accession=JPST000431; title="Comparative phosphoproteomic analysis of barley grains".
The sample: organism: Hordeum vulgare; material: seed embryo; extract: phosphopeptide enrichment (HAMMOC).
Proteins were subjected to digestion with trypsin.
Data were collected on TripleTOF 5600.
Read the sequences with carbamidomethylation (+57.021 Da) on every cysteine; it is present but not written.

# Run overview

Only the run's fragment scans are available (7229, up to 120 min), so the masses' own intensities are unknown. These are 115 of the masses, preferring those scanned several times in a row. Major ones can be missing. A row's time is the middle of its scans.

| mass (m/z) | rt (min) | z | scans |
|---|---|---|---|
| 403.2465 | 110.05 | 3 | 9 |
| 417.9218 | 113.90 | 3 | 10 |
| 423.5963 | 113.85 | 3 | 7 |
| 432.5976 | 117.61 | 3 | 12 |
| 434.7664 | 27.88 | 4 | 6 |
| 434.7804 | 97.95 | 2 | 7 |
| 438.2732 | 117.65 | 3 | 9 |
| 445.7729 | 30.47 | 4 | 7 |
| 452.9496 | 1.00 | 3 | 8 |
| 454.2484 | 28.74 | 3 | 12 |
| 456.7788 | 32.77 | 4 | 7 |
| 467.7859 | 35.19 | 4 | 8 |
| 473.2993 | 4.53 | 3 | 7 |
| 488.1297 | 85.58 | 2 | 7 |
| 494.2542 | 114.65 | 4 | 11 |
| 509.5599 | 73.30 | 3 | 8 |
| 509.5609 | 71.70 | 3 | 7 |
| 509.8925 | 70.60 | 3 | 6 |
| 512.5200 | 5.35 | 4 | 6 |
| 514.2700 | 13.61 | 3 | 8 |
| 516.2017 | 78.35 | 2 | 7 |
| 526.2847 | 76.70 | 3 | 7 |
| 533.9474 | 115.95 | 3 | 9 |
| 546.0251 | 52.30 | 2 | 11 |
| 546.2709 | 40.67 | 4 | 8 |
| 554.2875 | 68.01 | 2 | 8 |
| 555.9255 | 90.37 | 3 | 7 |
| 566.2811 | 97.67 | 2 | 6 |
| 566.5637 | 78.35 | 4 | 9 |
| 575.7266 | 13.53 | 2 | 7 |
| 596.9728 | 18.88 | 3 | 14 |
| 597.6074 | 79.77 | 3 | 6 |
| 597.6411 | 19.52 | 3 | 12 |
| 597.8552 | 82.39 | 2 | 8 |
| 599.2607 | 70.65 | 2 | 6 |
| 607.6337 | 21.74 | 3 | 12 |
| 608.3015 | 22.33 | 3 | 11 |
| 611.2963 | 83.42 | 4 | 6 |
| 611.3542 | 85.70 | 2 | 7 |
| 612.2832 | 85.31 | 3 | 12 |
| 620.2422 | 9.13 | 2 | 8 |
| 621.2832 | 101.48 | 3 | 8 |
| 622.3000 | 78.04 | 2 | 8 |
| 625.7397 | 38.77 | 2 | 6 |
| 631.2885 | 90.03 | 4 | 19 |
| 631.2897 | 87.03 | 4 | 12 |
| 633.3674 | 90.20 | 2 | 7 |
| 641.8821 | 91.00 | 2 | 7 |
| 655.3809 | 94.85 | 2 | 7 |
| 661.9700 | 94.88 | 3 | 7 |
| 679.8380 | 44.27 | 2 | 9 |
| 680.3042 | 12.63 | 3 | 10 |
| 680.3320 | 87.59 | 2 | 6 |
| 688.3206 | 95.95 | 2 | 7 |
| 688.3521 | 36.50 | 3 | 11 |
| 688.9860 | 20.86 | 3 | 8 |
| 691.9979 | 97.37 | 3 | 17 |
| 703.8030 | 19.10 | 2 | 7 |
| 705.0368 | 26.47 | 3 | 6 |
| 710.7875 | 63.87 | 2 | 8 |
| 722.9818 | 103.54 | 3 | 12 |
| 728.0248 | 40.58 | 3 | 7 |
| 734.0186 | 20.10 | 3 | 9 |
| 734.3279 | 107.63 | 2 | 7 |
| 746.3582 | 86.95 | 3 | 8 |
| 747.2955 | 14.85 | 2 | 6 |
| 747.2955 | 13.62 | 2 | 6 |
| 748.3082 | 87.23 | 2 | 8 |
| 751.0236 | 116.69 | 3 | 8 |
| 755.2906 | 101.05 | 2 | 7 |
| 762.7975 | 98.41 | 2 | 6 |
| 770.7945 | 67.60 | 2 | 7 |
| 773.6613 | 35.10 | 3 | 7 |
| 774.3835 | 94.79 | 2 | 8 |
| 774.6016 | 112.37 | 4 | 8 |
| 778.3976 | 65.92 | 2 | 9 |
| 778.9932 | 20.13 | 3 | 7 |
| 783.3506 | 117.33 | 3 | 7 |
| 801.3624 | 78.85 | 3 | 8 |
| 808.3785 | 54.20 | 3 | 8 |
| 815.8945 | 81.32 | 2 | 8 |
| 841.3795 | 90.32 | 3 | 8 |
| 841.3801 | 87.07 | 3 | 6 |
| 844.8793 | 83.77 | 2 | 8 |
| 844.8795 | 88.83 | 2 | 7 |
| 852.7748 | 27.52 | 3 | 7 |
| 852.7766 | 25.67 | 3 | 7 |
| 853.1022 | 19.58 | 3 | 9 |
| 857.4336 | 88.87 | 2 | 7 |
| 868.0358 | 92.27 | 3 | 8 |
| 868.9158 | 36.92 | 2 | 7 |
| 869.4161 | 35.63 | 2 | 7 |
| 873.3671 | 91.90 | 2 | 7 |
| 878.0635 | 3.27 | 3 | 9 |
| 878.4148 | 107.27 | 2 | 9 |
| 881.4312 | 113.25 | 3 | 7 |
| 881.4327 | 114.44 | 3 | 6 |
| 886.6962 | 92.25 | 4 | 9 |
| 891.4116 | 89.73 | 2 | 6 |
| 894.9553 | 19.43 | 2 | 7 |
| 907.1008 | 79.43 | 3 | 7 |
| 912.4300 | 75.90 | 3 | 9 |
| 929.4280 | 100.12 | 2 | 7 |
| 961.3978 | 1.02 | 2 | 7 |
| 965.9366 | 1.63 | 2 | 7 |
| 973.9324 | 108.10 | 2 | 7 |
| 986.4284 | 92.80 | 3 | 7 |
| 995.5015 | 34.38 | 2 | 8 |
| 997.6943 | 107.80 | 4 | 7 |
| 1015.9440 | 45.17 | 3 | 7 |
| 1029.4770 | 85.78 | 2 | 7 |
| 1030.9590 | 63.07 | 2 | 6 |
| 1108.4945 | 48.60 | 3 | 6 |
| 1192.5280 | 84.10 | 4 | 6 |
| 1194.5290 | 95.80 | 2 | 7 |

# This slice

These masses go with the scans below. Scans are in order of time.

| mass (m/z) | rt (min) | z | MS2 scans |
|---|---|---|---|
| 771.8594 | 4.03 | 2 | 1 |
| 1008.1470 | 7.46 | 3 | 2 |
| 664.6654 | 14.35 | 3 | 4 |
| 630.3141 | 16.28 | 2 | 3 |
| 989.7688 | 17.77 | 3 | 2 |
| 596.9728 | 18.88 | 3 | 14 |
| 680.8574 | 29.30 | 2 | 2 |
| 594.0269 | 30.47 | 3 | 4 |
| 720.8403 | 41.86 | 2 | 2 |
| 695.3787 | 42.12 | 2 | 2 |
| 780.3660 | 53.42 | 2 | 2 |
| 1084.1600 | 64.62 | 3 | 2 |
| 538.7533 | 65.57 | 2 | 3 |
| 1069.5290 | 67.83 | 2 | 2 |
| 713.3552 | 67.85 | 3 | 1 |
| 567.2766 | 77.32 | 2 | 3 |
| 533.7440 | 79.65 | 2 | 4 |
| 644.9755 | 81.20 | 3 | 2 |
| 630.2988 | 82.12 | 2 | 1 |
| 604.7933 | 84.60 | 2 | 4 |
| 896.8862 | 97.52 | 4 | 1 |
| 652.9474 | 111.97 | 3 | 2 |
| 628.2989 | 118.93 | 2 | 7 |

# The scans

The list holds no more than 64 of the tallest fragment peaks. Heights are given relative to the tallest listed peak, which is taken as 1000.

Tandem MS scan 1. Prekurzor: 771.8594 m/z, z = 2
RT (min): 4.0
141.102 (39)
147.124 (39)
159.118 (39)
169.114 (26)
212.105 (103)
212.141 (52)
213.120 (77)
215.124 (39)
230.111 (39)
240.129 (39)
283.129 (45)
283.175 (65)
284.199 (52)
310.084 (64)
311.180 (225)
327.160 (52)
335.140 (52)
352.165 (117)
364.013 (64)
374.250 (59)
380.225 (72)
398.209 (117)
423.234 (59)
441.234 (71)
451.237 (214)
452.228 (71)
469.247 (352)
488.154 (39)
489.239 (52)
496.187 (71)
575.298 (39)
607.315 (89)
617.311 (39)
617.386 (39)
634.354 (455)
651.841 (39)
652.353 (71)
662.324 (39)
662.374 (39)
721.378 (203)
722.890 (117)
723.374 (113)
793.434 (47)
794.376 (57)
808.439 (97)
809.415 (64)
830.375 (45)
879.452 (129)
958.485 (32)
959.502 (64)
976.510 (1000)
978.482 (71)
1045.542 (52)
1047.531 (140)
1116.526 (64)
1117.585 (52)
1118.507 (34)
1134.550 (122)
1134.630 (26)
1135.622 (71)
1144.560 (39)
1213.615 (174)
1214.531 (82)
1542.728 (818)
ID: AAS[+79.9663]VSAPASSPYNLK
Estimated confidence: 45%
Alternatives: AASVS[+79.9663]APASSPYNLK (45%)
Too few site-determining ions to place the modification firmly.
Identified fragments (best match): 976.51 is y9+, 634.35 is y5+, 469.25 is b6-H3PO4+, 721.38 is y6+, 1047.53 is y10+, 879.45 is y8+, 398.21 is b5-H3PO4+, 212.11 is b3-H3PO4+, 496.19 is b5+, 310.08 is b3+, 959.50 is y9-NH3+, 651.84 is y13-H3PO4++, 958.49 is y9-H2O+

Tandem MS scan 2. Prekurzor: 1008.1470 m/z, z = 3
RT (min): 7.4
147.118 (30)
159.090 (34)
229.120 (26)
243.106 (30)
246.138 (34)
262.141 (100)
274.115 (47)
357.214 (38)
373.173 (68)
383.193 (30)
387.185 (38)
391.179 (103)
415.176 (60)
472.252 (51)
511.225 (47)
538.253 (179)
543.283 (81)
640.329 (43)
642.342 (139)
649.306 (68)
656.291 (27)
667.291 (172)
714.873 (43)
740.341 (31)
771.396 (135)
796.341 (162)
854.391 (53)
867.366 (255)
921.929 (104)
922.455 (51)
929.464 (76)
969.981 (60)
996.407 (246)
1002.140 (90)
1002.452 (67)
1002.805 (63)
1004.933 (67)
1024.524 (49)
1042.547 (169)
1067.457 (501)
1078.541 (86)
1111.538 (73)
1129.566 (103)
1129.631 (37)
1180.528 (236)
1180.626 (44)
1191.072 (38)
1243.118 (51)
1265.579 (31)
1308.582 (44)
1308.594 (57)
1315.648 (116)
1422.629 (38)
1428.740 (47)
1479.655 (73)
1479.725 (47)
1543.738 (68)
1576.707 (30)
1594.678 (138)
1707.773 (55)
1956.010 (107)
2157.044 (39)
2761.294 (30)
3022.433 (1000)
ID: KVEDAVEGTISWLDGNQLAEAEEFEDK
Estimated confidence: 99%
Identified fragments: 3022.43 is prec+, 1067.46 is y9+, 867.37 is y7+, 996.41 is y8+, 1180.53 is y10+, 538.25 is y4+, 667.29 is y5+, 1042.55 is b10+, 796.34 is y6+, 642.34 is b6+, 1594.68 is y14+, 771.40 is b7+, 1315.65 is b12+, 1956.01 is b18+, 391.18 is y3+, 1129.57 is b11+, 262.14 is y2+, 1002.14 is prec-H2O+++, 1078.54 is b20++, 543.28 is b5+, 929.46 is b9+, 1479.66 is y13+, 373.17 is y3-H2O+, 1543.74 is b14+, 1002.45 is prec-NH3+++, 969.98 is b18-NH3++, 1308.59 is y11+, 1707.77 is y15+, 854.39 is y15++, 1024.52 is b10-H2O+, 1428.74 is b13+, 714.87 is b13++, 357.21 is b3+, 1422.63 is y12+, 159.09 is W immonium, 740.34 is y13++, 1576.71 is y14-H2O+, 2761.29 is b25+, 229.12 is internal VE

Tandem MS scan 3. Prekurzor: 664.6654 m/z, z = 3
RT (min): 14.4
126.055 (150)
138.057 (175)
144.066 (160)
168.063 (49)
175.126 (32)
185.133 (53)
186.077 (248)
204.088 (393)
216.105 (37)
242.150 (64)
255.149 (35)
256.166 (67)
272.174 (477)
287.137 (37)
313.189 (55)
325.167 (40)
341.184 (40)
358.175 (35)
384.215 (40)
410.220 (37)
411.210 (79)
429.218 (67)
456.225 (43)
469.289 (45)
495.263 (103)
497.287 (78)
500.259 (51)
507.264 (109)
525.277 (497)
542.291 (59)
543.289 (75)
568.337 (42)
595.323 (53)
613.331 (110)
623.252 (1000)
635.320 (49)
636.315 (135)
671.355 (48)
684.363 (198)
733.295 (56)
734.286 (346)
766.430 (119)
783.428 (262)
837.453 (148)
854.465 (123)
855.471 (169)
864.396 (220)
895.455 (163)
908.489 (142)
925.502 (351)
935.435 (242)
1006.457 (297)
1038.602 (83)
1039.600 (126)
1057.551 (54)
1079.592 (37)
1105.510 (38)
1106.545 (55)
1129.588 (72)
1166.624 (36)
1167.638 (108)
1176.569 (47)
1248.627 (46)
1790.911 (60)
ID: M[+15.9949]LPALPS[+79.9663]RVKEELCPR
Estimated confidence: 90%
Identified fragments: 272.17 is y2+, 507.26 is y8-NH3++, 411.21 is b4-H2O+, 429.22 is b4+, 542.29 is b5+, 595.32 is b10++, 255.15 is y2-NH3+, 358.18 is b3+

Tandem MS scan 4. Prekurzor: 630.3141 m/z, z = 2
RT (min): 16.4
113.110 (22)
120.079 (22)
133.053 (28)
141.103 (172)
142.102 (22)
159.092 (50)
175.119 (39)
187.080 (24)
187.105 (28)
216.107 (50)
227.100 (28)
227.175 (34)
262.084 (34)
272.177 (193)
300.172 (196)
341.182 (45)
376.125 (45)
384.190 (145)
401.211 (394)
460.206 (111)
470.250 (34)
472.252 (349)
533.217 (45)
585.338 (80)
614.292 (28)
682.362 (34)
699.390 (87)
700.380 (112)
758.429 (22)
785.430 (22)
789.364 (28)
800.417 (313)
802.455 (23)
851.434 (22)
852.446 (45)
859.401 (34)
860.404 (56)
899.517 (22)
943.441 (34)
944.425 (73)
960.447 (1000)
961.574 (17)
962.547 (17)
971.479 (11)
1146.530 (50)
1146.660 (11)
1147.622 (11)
ID: IWCTNLAPER
Estimated confidence: 99%
Identified fragments: 960.45 is y8+, 401.21 is y3+, 472.25 is y4+, 800.42 is y7+, 300.17 is b2+, 272.18 is a2+, 384.19 is y3-NH3+, 460.21 is b3+, 699.39 is y6+, 585.34 is y5+, 159.09 is W immonium, 1146.53 is y9+, 341.18 is y6-H2O++, 376.13 is internal CTN, 175.12 is y1+, 943.44 is y8-NH3+, 262.08 is internal CT, 682.36 is y6-NH3+, 859.40 is b7+

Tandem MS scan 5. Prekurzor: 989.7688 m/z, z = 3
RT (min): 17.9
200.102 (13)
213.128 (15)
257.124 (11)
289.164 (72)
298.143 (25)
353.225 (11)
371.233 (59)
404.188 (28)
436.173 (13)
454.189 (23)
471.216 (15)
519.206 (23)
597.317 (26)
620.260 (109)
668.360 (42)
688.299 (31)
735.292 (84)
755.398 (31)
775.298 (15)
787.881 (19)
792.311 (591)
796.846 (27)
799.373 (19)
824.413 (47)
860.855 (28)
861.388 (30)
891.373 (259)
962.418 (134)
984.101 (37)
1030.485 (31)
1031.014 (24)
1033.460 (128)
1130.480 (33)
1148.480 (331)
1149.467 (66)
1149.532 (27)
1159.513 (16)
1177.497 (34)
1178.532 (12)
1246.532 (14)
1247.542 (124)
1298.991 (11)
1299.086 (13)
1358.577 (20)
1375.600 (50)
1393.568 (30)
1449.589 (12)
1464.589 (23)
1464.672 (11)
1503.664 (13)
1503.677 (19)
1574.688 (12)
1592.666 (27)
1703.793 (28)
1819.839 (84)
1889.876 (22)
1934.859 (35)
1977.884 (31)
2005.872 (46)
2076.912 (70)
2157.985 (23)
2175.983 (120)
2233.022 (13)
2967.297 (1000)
ID: KIEPEASS[+79.9663]PSASEAQQVDAAVGDTDDNR
Estimated confidence: 90%
Identified fragments: 2967.30 is prec+, 792.31 is y7+, 1148.48 is y11+, 891.37 is y8+, 962.42 is y9+, 1033.46 is y10+, 1247.54 is y12+, 2175.98 is b21+, 620.26 is y5+, 1819.84 is b17+, 735.29 is y6+, 289.16 is y2+, 2076.91 is b20+, 371.23 is b3+, 1375.60 is y13+, 824.41 is b8-H3PO4+, 2005.87 is b19+, 668.36 is b6+, 984.10 is prec-NH3+++, 1934.86 is b18+, 1177.50 is b11+, 1130.48 is y11-H2O+, 688.30 is y13++, 1977.88 is a19+, 755.40 is b7+, 1393.57 is b13+, 404.19 is y3+, 1592.67 is b15+, 796.85 is b15++, 597.32 is b5+, 519.21 is y4+, 2157.99 is b21-H2O+, 1358.58 is y13-NH3+, 1159.51 is b11-H2O+, 471.22 is internal QQVD, 775.30 is y7-NH3+, 1246.53 is b12-H2O+, 1503.66 is y14+, 2233.02 is b22+, 200.10 is internal AQ, 1574.69 is y15+, 257.12 is internal QQ, 353.23 is b3-H2O+

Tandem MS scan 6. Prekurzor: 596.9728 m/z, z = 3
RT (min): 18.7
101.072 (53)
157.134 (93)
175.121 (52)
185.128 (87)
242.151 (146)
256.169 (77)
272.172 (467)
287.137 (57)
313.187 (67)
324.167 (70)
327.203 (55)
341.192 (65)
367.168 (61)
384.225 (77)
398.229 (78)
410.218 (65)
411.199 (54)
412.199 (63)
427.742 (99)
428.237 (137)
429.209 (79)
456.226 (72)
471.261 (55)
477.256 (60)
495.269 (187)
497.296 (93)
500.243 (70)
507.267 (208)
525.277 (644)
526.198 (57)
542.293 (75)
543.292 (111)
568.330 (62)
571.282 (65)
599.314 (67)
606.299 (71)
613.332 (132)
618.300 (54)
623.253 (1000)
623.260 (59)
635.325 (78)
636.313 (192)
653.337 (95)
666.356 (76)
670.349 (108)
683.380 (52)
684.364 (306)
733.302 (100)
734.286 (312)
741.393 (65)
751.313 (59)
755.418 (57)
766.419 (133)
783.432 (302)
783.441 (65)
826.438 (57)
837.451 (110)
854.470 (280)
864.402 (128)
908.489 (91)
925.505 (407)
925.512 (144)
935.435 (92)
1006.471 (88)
ID: LAASQAAAVAAIQPSS[+79.9663]PR
Estimated confidence: 98%
Identified fragments: 623.25 is y5+, 525.28 is b6-NH3+, 272.17 is y2+, 734.29 is y6-NH3+, 684.36 is b8+, 783.43 is b9+, 854.47 is b10+, 242.15 is internal IQ, 925.51 is b11+, 766.42 is b9-NH3+, 613.33 is b7+, 864.40 is y7+, 837.45 is b10-NH3+, 733.30 is y6-H2O+, 653.34 is y6-H3PO4+, 157.13 is a2+, 935.44 is y8+, 908.49 is b11-NH3+, 1006.47 is y9+, 185.13 is b2+, 256.17 is b3+, 384.23 is internal AAIQ, 666.36 is b8-H2O+, 542.29 is b6+, 313.19 is internal AIQ, 341.19 is y3-H3PO4+, 751.31 is y6+, 526.20 is y4+, 287.14 is internal ASQ, 471.26 is b5+, 101.07 is Q immonium, 175.12 is y1+

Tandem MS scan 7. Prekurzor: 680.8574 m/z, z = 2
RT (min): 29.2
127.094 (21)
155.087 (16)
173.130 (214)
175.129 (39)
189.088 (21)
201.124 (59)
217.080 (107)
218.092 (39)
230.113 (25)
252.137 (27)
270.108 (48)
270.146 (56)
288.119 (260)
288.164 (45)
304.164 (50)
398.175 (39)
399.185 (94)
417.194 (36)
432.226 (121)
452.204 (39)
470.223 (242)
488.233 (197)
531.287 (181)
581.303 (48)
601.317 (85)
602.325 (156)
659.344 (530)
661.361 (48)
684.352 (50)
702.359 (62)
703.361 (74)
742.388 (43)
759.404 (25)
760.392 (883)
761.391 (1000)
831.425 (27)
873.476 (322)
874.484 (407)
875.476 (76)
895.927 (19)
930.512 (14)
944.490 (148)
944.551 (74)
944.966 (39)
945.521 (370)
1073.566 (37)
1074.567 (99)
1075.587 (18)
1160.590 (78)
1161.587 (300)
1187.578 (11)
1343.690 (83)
ID: SLSEAITGAVQER
Estimated confidence: 99%
Identified fragments: 760.39 is y7+, 659.34 is y6+, 873.48 is y8+, 288.12 is internal SEA, 470.22 is b5-H2O+, 173.13 is a2+, 488.23 is b5+, 531.29 is y4+, 602.33 is y5+, 432.23 is y3+, 217.08 is internal SE, 399.19 is b4-H2O+, 601.32 is b6+, 1160.59 is y11+, 702.36 is b7+, 201.12 is b2+, 270.15 is b3-H2O+, 684.35 is b7-H2O+, 304.16 is y2+, 270.11 is internal SEA-H2O, 742.39 is y7-H2O+, 1073.57 is y10+, 417.19 is b4+, 230.11 is internal TGA, 189.09 is internal SE-CO

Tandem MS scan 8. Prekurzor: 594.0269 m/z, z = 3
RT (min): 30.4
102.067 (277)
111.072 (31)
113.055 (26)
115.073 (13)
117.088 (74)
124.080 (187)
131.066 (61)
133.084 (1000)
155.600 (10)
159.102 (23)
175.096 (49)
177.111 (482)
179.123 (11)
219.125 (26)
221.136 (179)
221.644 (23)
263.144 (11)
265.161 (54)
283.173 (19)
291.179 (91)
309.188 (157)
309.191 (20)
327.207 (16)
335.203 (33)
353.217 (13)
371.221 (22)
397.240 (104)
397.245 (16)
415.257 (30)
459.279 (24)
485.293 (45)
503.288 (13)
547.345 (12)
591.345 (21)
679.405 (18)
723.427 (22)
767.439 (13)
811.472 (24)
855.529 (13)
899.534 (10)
ID: none found

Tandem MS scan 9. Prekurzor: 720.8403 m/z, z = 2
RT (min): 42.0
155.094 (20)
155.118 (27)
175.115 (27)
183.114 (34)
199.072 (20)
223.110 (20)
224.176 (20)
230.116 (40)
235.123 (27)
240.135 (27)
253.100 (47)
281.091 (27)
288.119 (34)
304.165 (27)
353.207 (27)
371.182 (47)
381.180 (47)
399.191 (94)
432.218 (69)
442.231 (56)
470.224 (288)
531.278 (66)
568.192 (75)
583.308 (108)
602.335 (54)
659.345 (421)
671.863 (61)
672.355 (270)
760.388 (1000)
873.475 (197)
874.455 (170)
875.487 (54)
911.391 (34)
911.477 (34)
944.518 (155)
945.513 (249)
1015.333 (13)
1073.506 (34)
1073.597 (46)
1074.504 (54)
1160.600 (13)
Compared with scan 7, this peptide measures about 79.97 Da heavier. Recurring here: scan 7's y2+, y3+, y5+, y6+, y7+, y8+ and y11+. Moved by the same mass: scan 7's b2+ to 281.09, b5+ to 568.19.
ID: S[+79.9663]LSEAITGAVQER
Estimated confidence: 98%
Identified fragments: 760.39 is y7+, 659.35 is y6+, 470.22 is b5-H3PO4+, 873.48 is y8+, 944.52 is y9+, 583.31 is b6-H3PO4+, 399.19 is b4-H3PO4+, 568.19 is b5+, 432.22 is y3+, 671.86 is prec-H3PO4++, 602.34 is y5+, 183.11 is b2-H3PO4+, 288.12 is internal SEA, 911.48 is b10-H3PO4+, 281.09 is b2+, 304.17 is y2+, 1160.60 is y11+

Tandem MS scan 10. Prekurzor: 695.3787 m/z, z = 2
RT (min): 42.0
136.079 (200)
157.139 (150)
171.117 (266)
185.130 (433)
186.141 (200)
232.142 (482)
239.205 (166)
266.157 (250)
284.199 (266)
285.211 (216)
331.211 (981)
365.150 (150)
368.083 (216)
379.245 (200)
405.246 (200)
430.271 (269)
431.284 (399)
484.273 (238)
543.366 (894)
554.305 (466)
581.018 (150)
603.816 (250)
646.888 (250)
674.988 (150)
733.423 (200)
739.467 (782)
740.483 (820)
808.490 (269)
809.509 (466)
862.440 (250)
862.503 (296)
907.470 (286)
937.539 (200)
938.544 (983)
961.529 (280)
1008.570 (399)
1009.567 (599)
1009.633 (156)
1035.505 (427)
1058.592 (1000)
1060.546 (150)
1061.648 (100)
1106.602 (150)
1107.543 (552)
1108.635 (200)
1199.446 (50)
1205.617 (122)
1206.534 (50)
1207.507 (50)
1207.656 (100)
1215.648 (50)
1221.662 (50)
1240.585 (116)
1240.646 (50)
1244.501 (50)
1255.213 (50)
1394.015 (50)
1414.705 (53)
ID: LAVAES[+79.9663]PVLVVGR
Estimated confidence: 99%
Identified fragments: 331.21 is y3+, 543.37 is y5+, 232.14 is y2+, 185.13 is b2+, 862.50 is b9-H3PO4+, 284.20 is b3+, 484.27 is b5+, 937.54 is y9-H3PO4+, 1215.65 is b12+

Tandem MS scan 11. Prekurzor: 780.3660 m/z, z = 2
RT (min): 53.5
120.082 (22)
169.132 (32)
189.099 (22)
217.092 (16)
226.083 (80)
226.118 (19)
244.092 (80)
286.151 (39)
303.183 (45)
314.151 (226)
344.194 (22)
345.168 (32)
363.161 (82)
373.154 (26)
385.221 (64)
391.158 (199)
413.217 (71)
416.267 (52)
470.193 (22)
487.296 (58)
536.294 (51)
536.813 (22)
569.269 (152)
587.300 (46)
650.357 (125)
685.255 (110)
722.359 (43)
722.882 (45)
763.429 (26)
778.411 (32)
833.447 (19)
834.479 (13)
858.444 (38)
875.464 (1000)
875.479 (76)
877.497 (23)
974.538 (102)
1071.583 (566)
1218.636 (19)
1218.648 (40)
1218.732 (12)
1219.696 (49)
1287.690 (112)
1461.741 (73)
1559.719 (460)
ID: SSS[+79.9663]FPVPQYALQR
Estimated confidence: 60%
Alternatives: SS[+79.9663]SFPVPQYALQR (20%); S[+79.9663]SSFPVPQYALQR (20%)
Too few site-determining ions to place the modification firmly.
Identified fragments (best match): 1071.58 is y9+, 1559.72 is prec+, 391.16 is b4-H3PO4+, 650.36 is y5+, 1287.69 is y11-H3PO4+, 685.26 is b6+, 974.54 is y8+, 363.16 is internal QYA, 244.09 is b3-H3PO4+, 875.48 is y7+, 487.30 is y4+, 416.27 is y3+, 536.29 is y9++, 303.18 is y2+, 1218.65 is y10+, 286.15 is y2-NH3+, 858.44 is y7-NH3+, 778.41 is y6+, 120.08 is F immonium, 344.19 is internal FPV

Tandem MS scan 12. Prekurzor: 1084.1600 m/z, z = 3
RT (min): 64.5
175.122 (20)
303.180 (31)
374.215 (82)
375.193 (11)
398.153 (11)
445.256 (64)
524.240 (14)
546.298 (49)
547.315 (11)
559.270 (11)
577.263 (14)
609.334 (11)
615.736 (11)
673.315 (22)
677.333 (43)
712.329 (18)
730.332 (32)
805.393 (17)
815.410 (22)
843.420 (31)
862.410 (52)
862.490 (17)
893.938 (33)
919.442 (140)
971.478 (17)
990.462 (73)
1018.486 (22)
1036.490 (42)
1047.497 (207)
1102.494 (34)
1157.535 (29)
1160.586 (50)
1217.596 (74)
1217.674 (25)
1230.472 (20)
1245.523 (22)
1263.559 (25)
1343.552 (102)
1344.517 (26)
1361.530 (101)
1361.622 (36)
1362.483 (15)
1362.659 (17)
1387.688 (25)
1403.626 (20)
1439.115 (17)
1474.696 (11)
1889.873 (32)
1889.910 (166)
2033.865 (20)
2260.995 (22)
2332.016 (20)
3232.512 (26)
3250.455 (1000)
ID: ASS[+79.9663]PPHGDAGGFSIPGSSSSGLGLGAGGQMTAAQR
Estimated confidence: 65%
Alternatives: AS[+79.9663]SPPHGDAGGFSIPGSSSSGLGLGAGGQMTAAQR (20%)
Too few site-determining ions to place the modification firmly.
Identified fragments (best match): 3250.46 is prec+, 1047.50 is y11+, 1889.91 is y21+, 919.44 is y9+, 1343.55 is b14-H2O+, 1361.53 is b14+, 374.22 is y3+, 1217.60 is y13+, 990.46 is y10+, 445.26 is y4+, 862.41 is y8+, 1160.59 is y12+, 546.30 is y5+, 677.33 is y6+, 1102.49 is b24++, 303.18 is y2+, 1263.56 is b14-H3PO4+, 1387.69 is y15+, 2261.00 is b25+, 2033.87 is b22+, 1230.47 is b13-H2O+, 1403.63 is b31++, 2332.02 is b26+, 805.39 is y7+, 1439.12 is b32++, 559.27 is b6-H3PO4+, 615.74 is b13-H2O++

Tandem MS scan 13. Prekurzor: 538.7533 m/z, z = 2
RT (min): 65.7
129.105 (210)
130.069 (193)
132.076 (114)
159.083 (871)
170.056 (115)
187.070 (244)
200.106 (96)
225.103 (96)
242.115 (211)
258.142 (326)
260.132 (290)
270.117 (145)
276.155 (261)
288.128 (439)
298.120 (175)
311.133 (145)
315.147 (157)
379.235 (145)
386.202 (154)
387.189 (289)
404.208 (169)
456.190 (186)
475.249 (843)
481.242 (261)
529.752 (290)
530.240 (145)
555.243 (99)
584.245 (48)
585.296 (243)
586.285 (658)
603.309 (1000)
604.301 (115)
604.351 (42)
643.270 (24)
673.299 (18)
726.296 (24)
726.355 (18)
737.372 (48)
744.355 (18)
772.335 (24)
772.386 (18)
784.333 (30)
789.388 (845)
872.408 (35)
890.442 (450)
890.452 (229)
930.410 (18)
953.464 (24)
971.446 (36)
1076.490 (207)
ID: DATWQAQEK
Estimated confidence: 99%
Identified fragments: 603.31 is y5+, 789.39 is y6+, 475.25 is y4+, 586.29 is y5-NH3+, 890.44 is y7+, 258.14 is y2-H2O+, 529.75 is prec-H2O++, 387.19 is y3-NH3+, 276.16 is y2+, 481.24 is y8++, 187.07 is b2+, 585.30 is y5-H2O+, 456.19 is b4-H2O+, 404.21 is y3+, 315.15 is internal WQ, 386.20 is y3-H2O+, 530.24 is prec-NH3++, 584.25 is b5-H2O+, 784.33 is b7-NH3+, 673.30 is b6+, 930.41 is b8+

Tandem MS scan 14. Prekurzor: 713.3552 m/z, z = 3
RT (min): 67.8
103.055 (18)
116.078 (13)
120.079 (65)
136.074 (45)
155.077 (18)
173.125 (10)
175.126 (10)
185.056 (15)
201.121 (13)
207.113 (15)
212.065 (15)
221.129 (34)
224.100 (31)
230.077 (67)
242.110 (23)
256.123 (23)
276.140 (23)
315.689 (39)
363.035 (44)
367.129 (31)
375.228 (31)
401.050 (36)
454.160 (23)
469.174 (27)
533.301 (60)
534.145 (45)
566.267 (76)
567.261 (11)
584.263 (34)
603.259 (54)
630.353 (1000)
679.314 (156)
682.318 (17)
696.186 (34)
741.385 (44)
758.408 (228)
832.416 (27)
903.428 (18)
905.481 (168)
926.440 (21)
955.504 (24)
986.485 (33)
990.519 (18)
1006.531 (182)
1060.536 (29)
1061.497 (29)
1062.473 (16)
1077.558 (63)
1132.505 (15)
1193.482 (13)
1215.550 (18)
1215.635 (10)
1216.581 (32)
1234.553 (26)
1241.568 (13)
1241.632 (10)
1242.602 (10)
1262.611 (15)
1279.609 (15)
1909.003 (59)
ID: DNPGSISLNYATFQPGTTVR
Estimated confidence: 90%
Identified fragments: 630.35 is y6+, 758.41 is y7+, 1006.53 is y9+, 905.48 is y8+, 566.27 is b6-H2O+, 230.08 is b2+, 120.08 is F immonium, 1077.56 is y10+, 533.30 is y5+, 1909.00 is y18+, 136.07 is Y immonium, 741.39 is y7-NH3+, 584.26 is b6+, 224.10 is internal PGS-H2O, 367.13 is b4-NH3+, 375.23 is y3+, 1060.54 is y10-NH3+, 1061.50 is b10+, 242.11 is internal PGS, 454.16 is b5-NH3+, 1215.55 is b12-H2O+, 212.07 is b2-H2O+, 1132.51 is b11+, 201.12 is internal SI

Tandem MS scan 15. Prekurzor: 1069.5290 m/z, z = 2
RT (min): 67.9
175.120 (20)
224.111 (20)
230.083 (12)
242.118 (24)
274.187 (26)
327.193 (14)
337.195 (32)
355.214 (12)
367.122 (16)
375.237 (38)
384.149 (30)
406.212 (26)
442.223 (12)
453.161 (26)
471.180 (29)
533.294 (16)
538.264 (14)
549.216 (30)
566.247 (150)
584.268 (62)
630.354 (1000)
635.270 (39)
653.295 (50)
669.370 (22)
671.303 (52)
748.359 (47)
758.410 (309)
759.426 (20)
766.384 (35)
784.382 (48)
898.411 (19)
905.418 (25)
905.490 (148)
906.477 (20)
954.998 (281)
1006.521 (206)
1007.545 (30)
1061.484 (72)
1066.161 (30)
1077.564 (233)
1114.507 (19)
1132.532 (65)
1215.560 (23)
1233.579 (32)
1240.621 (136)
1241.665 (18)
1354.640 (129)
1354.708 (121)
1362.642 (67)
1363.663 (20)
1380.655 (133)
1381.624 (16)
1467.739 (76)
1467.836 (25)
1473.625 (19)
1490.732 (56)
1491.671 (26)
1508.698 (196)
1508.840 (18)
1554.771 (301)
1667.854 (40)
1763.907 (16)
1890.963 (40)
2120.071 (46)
The same neutral mass as scan 14, in a different charge state and at about the same time. Recurring here: that scan's b10+, y3+, y5+, y6+, y7+, y8+, y9+ and y10+.
ID: DNPGSISLNYATFQPGTTVR
Estimated confidence: 99%
Identified fragments: 630.35 is y6+, 758.41 is y7+, 1554.77 is y14+, 955.00 is y18++, 1077.56 is y10+, 1006.52 is y9+, 1508.70 is b14+, 566.25 is b6-H2O+, 905.49 is y8+, 1240.62 is y11+, 1380.66 is b13+, 1467.74 is y13+, 1061.48 is b10+, 1362.64 is b13-H2O+, 1132.53 is b11+, 584.27 is b6+, 671.30 is b7+, 653.30 is b7-H2O+, 784.38 is b8+, 1667.85 is y15+, 1890.96 is y18-H2O+, 375.24 is y3+, 766.38 is b8-H2O+, 1233.58 is b12+, 384.15 is b4+, 471.18 is b5+, 1491.67 is b14-NH3+, 274.19 is y2+, 1215.56 is b12-H2O+, 906.48 is y17++, 175.12 is y1+, 1114.51 is b11-H2O+, 898.41 is b9+, 533.29 is y5+, 367.12 is b4-NH3+

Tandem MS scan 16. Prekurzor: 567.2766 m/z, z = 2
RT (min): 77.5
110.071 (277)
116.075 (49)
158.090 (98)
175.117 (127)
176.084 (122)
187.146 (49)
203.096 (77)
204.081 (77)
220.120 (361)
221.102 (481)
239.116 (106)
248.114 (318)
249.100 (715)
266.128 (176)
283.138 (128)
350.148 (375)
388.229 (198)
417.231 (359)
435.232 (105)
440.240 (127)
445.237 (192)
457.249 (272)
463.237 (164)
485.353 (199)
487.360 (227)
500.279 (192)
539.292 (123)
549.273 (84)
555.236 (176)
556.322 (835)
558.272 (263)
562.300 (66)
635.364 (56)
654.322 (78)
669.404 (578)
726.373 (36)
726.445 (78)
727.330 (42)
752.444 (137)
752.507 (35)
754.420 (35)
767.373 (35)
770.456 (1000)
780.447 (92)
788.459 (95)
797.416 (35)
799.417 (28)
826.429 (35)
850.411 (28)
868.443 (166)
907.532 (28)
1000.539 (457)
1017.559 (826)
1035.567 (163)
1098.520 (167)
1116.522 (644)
ID: QHTLVS[+79.9663]GGVR
Estimated confidence: 99%
Identified fragments: 770.46 is y8-H3PO4+, 556.32 is y6-H3PO4+, 249.10 is b2-NH3+, 669.40 is y7-H3PO4+, 221.10 is internal HT-H2O, 350.15 is b3-NH3+, 248.11 is b2-H2O+, 110.07 is H immonium, 457.25 is y5-H3PO4+, 558.27 is prec-H2O++, 388.23 is y4+, 266.13 is b2+, 555.24 is y5+, 868.44 is y8+, 463.24 is b4-NH3+, 175.12 is y1+, 239.12 is internal HT, 158.09 is y1-NH3+, 562.30 is b5-NH3+, 767.37 is y7+, 850.41 is y8-H2O+

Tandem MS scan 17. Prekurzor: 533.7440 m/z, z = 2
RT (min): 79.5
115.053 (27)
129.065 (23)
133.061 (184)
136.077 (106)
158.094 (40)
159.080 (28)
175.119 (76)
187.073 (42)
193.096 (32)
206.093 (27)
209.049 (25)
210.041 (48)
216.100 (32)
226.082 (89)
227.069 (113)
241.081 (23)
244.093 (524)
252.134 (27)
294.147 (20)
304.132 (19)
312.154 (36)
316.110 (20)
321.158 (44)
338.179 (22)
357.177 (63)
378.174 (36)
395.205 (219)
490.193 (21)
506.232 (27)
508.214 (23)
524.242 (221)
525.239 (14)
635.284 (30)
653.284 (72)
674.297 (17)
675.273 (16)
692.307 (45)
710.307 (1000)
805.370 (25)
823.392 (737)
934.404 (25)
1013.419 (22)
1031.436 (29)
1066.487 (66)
ID: DQLGEEGYR
Estimated confidence: 99%
Identified fragments: 710.31 is y6+, 823.39 is y7+, 244.09 is b2+, 524.24 is y4+, 395.21 is y3+, 227.07 is b2-NH3+, 136.08 is Y immonium, 226.08 is b2-H2O+, 175.12 is y1+, 653.28 is y5+, 357.18 is b3+, 692.31 is y6-H2O+, 321.16 is y2-NH3+, 158.09 is y1-NH3+, 378.17 is y3-NH3+, 216.10 is a2+, 635.28 is y5-H2O+, 506.23 is y4-H2O+, 805.37 is y7-H2O+, 338.18 is y2+, 525.24 is prec-NH3++

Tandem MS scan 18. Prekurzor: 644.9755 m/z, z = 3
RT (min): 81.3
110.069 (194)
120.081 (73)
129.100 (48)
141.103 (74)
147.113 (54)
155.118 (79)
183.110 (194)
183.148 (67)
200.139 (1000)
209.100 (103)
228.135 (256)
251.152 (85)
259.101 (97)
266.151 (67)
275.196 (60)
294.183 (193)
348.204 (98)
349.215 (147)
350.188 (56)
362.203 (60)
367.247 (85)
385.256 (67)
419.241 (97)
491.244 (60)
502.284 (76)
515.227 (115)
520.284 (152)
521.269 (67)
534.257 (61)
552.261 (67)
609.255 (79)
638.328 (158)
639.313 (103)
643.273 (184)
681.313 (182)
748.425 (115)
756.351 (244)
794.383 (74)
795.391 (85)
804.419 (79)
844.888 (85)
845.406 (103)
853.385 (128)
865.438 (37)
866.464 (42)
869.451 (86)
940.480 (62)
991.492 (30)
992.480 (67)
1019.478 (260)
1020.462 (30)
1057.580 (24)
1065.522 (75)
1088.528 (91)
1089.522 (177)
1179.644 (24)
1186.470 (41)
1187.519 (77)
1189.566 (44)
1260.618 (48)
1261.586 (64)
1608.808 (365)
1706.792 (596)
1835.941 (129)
ID: NLPLHAT[+79.9663]PSQLEEEFK
Estimated confidence: 70%
Alternatives: NLPLHATPS[+79.9663]QLEEEFK (25%)
Too few site-determining ions to place the modification firmly.
Identified fragments (best match): 200.14 is a2+, 228.14 is b2+, 110.07 is H immonium, 294.18 is y2+, 681.31 is y5+, 1089.52 is y9-NH3+, 853.39 is y14++, 348.20 is internal PLH, 419.24 is internal PLHA, 1088.53 is y9-H2O+, 844.89 is y14-NH3++, 804.42 is y14-H3PO4++, 794.38 is y6+, 120.08 is F immonium, 521.27 is b10-H3PO4++, 552.26 is y4+, 534.26 is y4-H2O+, 147.11 is y1+, 1260.62 is y11-H3PO4+, 1189.57 is y10-H3PO4+, 991.49 is y8-H2O+

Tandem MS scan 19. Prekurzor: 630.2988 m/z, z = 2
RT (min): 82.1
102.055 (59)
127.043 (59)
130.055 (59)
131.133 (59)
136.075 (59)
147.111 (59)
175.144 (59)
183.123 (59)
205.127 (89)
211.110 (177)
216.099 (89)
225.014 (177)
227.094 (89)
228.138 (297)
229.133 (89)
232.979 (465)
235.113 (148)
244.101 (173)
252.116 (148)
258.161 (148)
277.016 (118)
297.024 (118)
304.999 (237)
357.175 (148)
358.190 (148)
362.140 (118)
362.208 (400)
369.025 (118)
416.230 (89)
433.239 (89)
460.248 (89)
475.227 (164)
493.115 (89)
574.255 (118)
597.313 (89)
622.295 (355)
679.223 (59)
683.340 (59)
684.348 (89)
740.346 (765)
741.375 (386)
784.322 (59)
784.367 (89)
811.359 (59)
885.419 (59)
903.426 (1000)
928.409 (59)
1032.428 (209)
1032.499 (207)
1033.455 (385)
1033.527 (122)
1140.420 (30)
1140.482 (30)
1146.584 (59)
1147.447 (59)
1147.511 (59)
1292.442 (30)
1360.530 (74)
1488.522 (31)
ID: LNEYGSYASQK
Estimated confidence: 99%
Identified fragments: 903.43 is y8+, 740.35 is y7+, 362.21 is y3+, 228.14 is b2+, 211.11 is b2-NH3+, 357.18 is b3+, 433.24 is y4+, 102.06 is E immonium, 136.08 is Y immonium, 147.11 is y1+, 683.34 is y6+, 885.42 is y8-H2O+

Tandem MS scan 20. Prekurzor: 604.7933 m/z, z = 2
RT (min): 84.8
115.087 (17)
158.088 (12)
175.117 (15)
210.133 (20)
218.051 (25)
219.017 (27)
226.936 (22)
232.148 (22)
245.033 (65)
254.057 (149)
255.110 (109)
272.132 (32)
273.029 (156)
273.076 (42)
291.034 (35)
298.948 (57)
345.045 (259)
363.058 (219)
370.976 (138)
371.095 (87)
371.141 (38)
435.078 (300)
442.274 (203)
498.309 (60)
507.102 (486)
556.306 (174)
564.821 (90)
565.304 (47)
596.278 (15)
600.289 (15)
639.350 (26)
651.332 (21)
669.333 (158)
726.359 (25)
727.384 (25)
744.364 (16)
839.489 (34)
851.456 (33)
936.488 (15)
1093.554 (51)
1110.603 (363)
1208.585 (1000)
ID: DRLSGAS[+79.9663]PLGR
Estimated confidence: 85%
Identified fragments: 1208.59 is prec+, 442.27 is y4+, 669.33 is b7-H3PO4+, 255.11 is b2-NH3+, 1093.55 is y10+, 839.49 is y9-H3PO4+, 272.13 is b2+, 639.35 is y7-H3PO4+, 175.12 is y1+, 596.28 is prec-NH3++, 936.49 is b10-H3PO4+

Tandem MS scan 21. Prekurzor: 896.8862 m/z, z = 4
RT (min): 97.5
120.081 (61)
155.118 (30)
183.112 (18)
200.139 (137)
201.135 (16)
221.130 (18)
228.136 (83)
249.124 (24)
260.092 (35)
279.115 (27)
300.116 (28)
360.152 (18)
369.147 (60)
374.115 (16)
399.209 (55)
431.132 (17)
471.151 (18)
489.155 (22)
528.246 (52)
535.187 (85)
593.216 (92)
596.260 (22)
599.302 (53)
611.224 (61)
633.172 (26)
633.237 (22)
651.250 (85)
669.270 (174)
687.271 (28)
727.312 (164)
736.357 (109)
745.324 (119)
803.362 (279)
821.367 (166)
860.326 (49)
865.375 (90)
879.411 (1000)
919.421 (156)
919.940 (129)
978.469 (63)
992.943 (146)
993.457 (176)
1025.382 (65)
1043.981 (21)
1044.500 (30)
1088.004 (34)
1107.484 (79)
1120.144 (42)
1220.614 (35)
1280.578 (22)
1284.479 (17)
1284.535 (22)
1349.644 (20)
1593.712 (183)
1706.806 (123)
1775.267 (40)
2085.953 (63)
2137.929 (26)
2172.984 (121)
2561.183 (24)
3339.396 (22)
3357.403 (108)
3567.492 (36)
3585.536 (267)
ID: NLPSDS[+79.9663]PSFSGDQSTFMLDEELELEHAEHSR
Estimated confidence: 70%
Alternatives: NLPS[+79.9663]DSPSFSGDQSTFMLDEELELEHAEHSR (15%); NLPSDSPS[+79.9663]FSGDQSTFMLDEELELEHAEHSR (10%)
Too few site-determining ions to place the modification firmly.
Identified fragments (best match): 1593.71 is y13+, 919.42 is y15++, 992.94 is y16++, 200.14 is a2+, 1706.81 is y14+, 2172.98 is y18+, 736.36 is y6+, 3357.40 is y29+, 865.38 is y7+, 228.14 is b2+, 1025.38 is b9+, 978.47 is y8+, 2085.95 is y17+, 120.08 is F immonium, 399.21 is y3+, 528.25 is y4+, 860.33 is b8-H2O+, 1220.61 is y10+, 300.12 is internal PSD, 2137.93 is b20-H3PO4+, 596.26 is b6-H3PO4+, 3339.40 is y29-H2O+, 1280.58 is y22++, 1349.64 is y11+, 1284.48 is b12+

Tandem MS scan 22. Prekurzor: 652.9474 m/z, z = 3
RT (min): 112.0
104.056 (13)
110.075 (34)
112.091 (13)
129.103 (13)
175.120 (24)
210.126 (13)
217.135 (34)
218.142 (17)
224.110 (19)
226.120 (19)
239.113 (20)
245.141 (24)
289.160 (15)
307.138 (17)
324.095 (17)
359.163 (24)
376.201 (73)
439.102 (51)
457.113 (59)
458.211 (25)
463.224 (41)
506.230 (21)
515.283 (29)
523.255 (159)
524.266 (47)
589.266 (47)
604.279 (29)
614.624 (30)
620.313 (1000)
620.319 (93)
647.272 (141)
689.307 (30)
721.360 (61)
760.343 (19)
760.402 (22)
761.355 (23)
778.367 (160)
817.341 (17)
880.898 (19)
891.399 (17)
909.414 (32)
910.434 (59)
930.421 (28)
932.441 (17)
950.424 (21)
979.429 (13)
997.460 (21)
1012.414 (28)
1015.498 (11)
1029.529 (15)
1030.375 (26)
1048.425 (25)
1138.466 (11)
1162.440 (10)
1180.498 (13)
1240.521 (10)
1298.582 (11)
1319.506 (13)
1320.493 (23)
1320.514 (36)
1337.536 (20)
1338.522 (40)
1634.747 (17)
ID: VGS[+79.9663]PTHTNSSMGTPFSNR
Estimated confidence: 98%
Identified fragments: 620.31 is y5+, 523.26 is y4+, 647.27 is prec-NH3+++, 376.20 is y3+, 721.36 is y6+, 909.41 is y8+, 1048.43 is b10+, 359.16 is y3-NH3+, 175.12 is y1+, 761.36 is y7-NH3+, 1320.49 is b13-NH3+, 950.42 is b10-H3PO4+, 506.23 is y4-NH3+, 239.11 is internal TH, 1337.54 is b13+, 760.34 is y14-NH3++, 226.12 is b3-H3PO4+, 324.10 is b3+, 891.40 is y8-H2O+, 289.16 is y2+, 129.10 is a2+, 979.43 is y9-NH3+, 1180.50 is y11-NH3+, 1319.51 is b13-H2O+, 1298.58 is y12+, 1162.44 is b11-NH3+

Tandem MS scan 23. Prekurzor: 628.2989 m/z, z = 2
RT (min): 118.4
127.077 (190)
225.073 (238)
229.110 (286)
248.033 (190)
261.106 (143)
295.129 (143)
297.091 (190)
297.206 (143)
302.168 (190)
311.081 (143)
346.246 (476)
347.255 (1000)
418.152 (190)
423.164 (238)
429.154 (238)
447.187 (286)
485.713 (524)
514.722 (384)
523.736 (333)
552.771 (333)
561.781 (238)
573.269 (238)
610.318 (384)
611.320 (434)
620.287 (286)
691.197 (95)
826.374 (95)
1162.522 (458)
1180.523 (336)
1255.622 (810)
ID: not identified

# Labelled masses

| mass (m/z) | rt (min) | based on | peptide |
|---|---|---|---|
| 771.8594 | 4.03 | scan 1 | AAS[+79.9663]VSAPASSPYNLK (site uncertain) |
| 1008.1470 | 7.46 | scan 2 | KVEDAVEGTISWLDGNQLAEAEEFEDK |
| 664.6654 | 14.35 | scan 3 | M[+15.9949]LPALPS[+79.9663]RVKEELCPR |
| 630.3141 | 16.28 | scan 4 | IWCTNLAPER |
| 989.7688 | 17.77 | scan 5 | KIEPEASS[+79.9663]PSASEAQQVDAAVGDTDDNR |
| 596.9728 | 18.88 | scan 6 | LAASQAAAVAAIQPSS[+79.9663]PR |
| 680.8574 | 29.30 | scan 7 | SLSEAITGAVQER |
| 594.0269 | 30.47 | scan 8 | probably an ethoxylated polymer, in a series with steps of C2H4O |
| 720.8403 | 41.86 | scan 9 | S[+79.9663]LSEAITGAVQER |
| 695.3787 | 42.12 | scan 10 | LAVAES[+79.9663]PVLVVGR |
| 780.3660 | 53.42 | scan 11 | SSS[+79.9663]FPVPQYALQR (site uncertain) |
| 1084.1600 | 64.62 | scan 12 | ASS[+79.9663]PPHGDAGGFSIPGSSSSGLGLGAGGQMTAAQR (site uncertain) |
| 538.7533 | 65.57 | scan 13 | DATWQAQEK |
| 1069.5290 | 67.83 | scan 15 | DNPGSISLNYATFQPGTTVR |
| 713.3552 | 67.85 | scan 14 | DNPGSISLNYATFQPGTTVR |
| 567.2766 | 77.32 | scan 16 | QHTLVS[+79.9663]GGVR |
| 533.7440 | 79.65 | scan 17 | DQLGEEGYR |
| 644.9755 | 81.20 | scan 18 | NLPLHAT[+79.9663]PSQLEEEFK (site uncertain) |
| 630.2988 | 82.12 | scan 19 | LNEYGSYASQK |
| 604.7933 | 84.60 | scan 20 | DRLSGAS[+79.9663]PLGR |
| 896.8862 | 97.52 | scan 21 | NLPSDS[+79.9663]PSFSGDQSTFMLDEELELEHAEHSR (site uncertain) |
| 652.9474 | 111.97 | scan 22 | VGS[+79.9663]PTHTNSSMGTPFSNR |
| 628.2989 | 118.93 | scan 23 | unknown |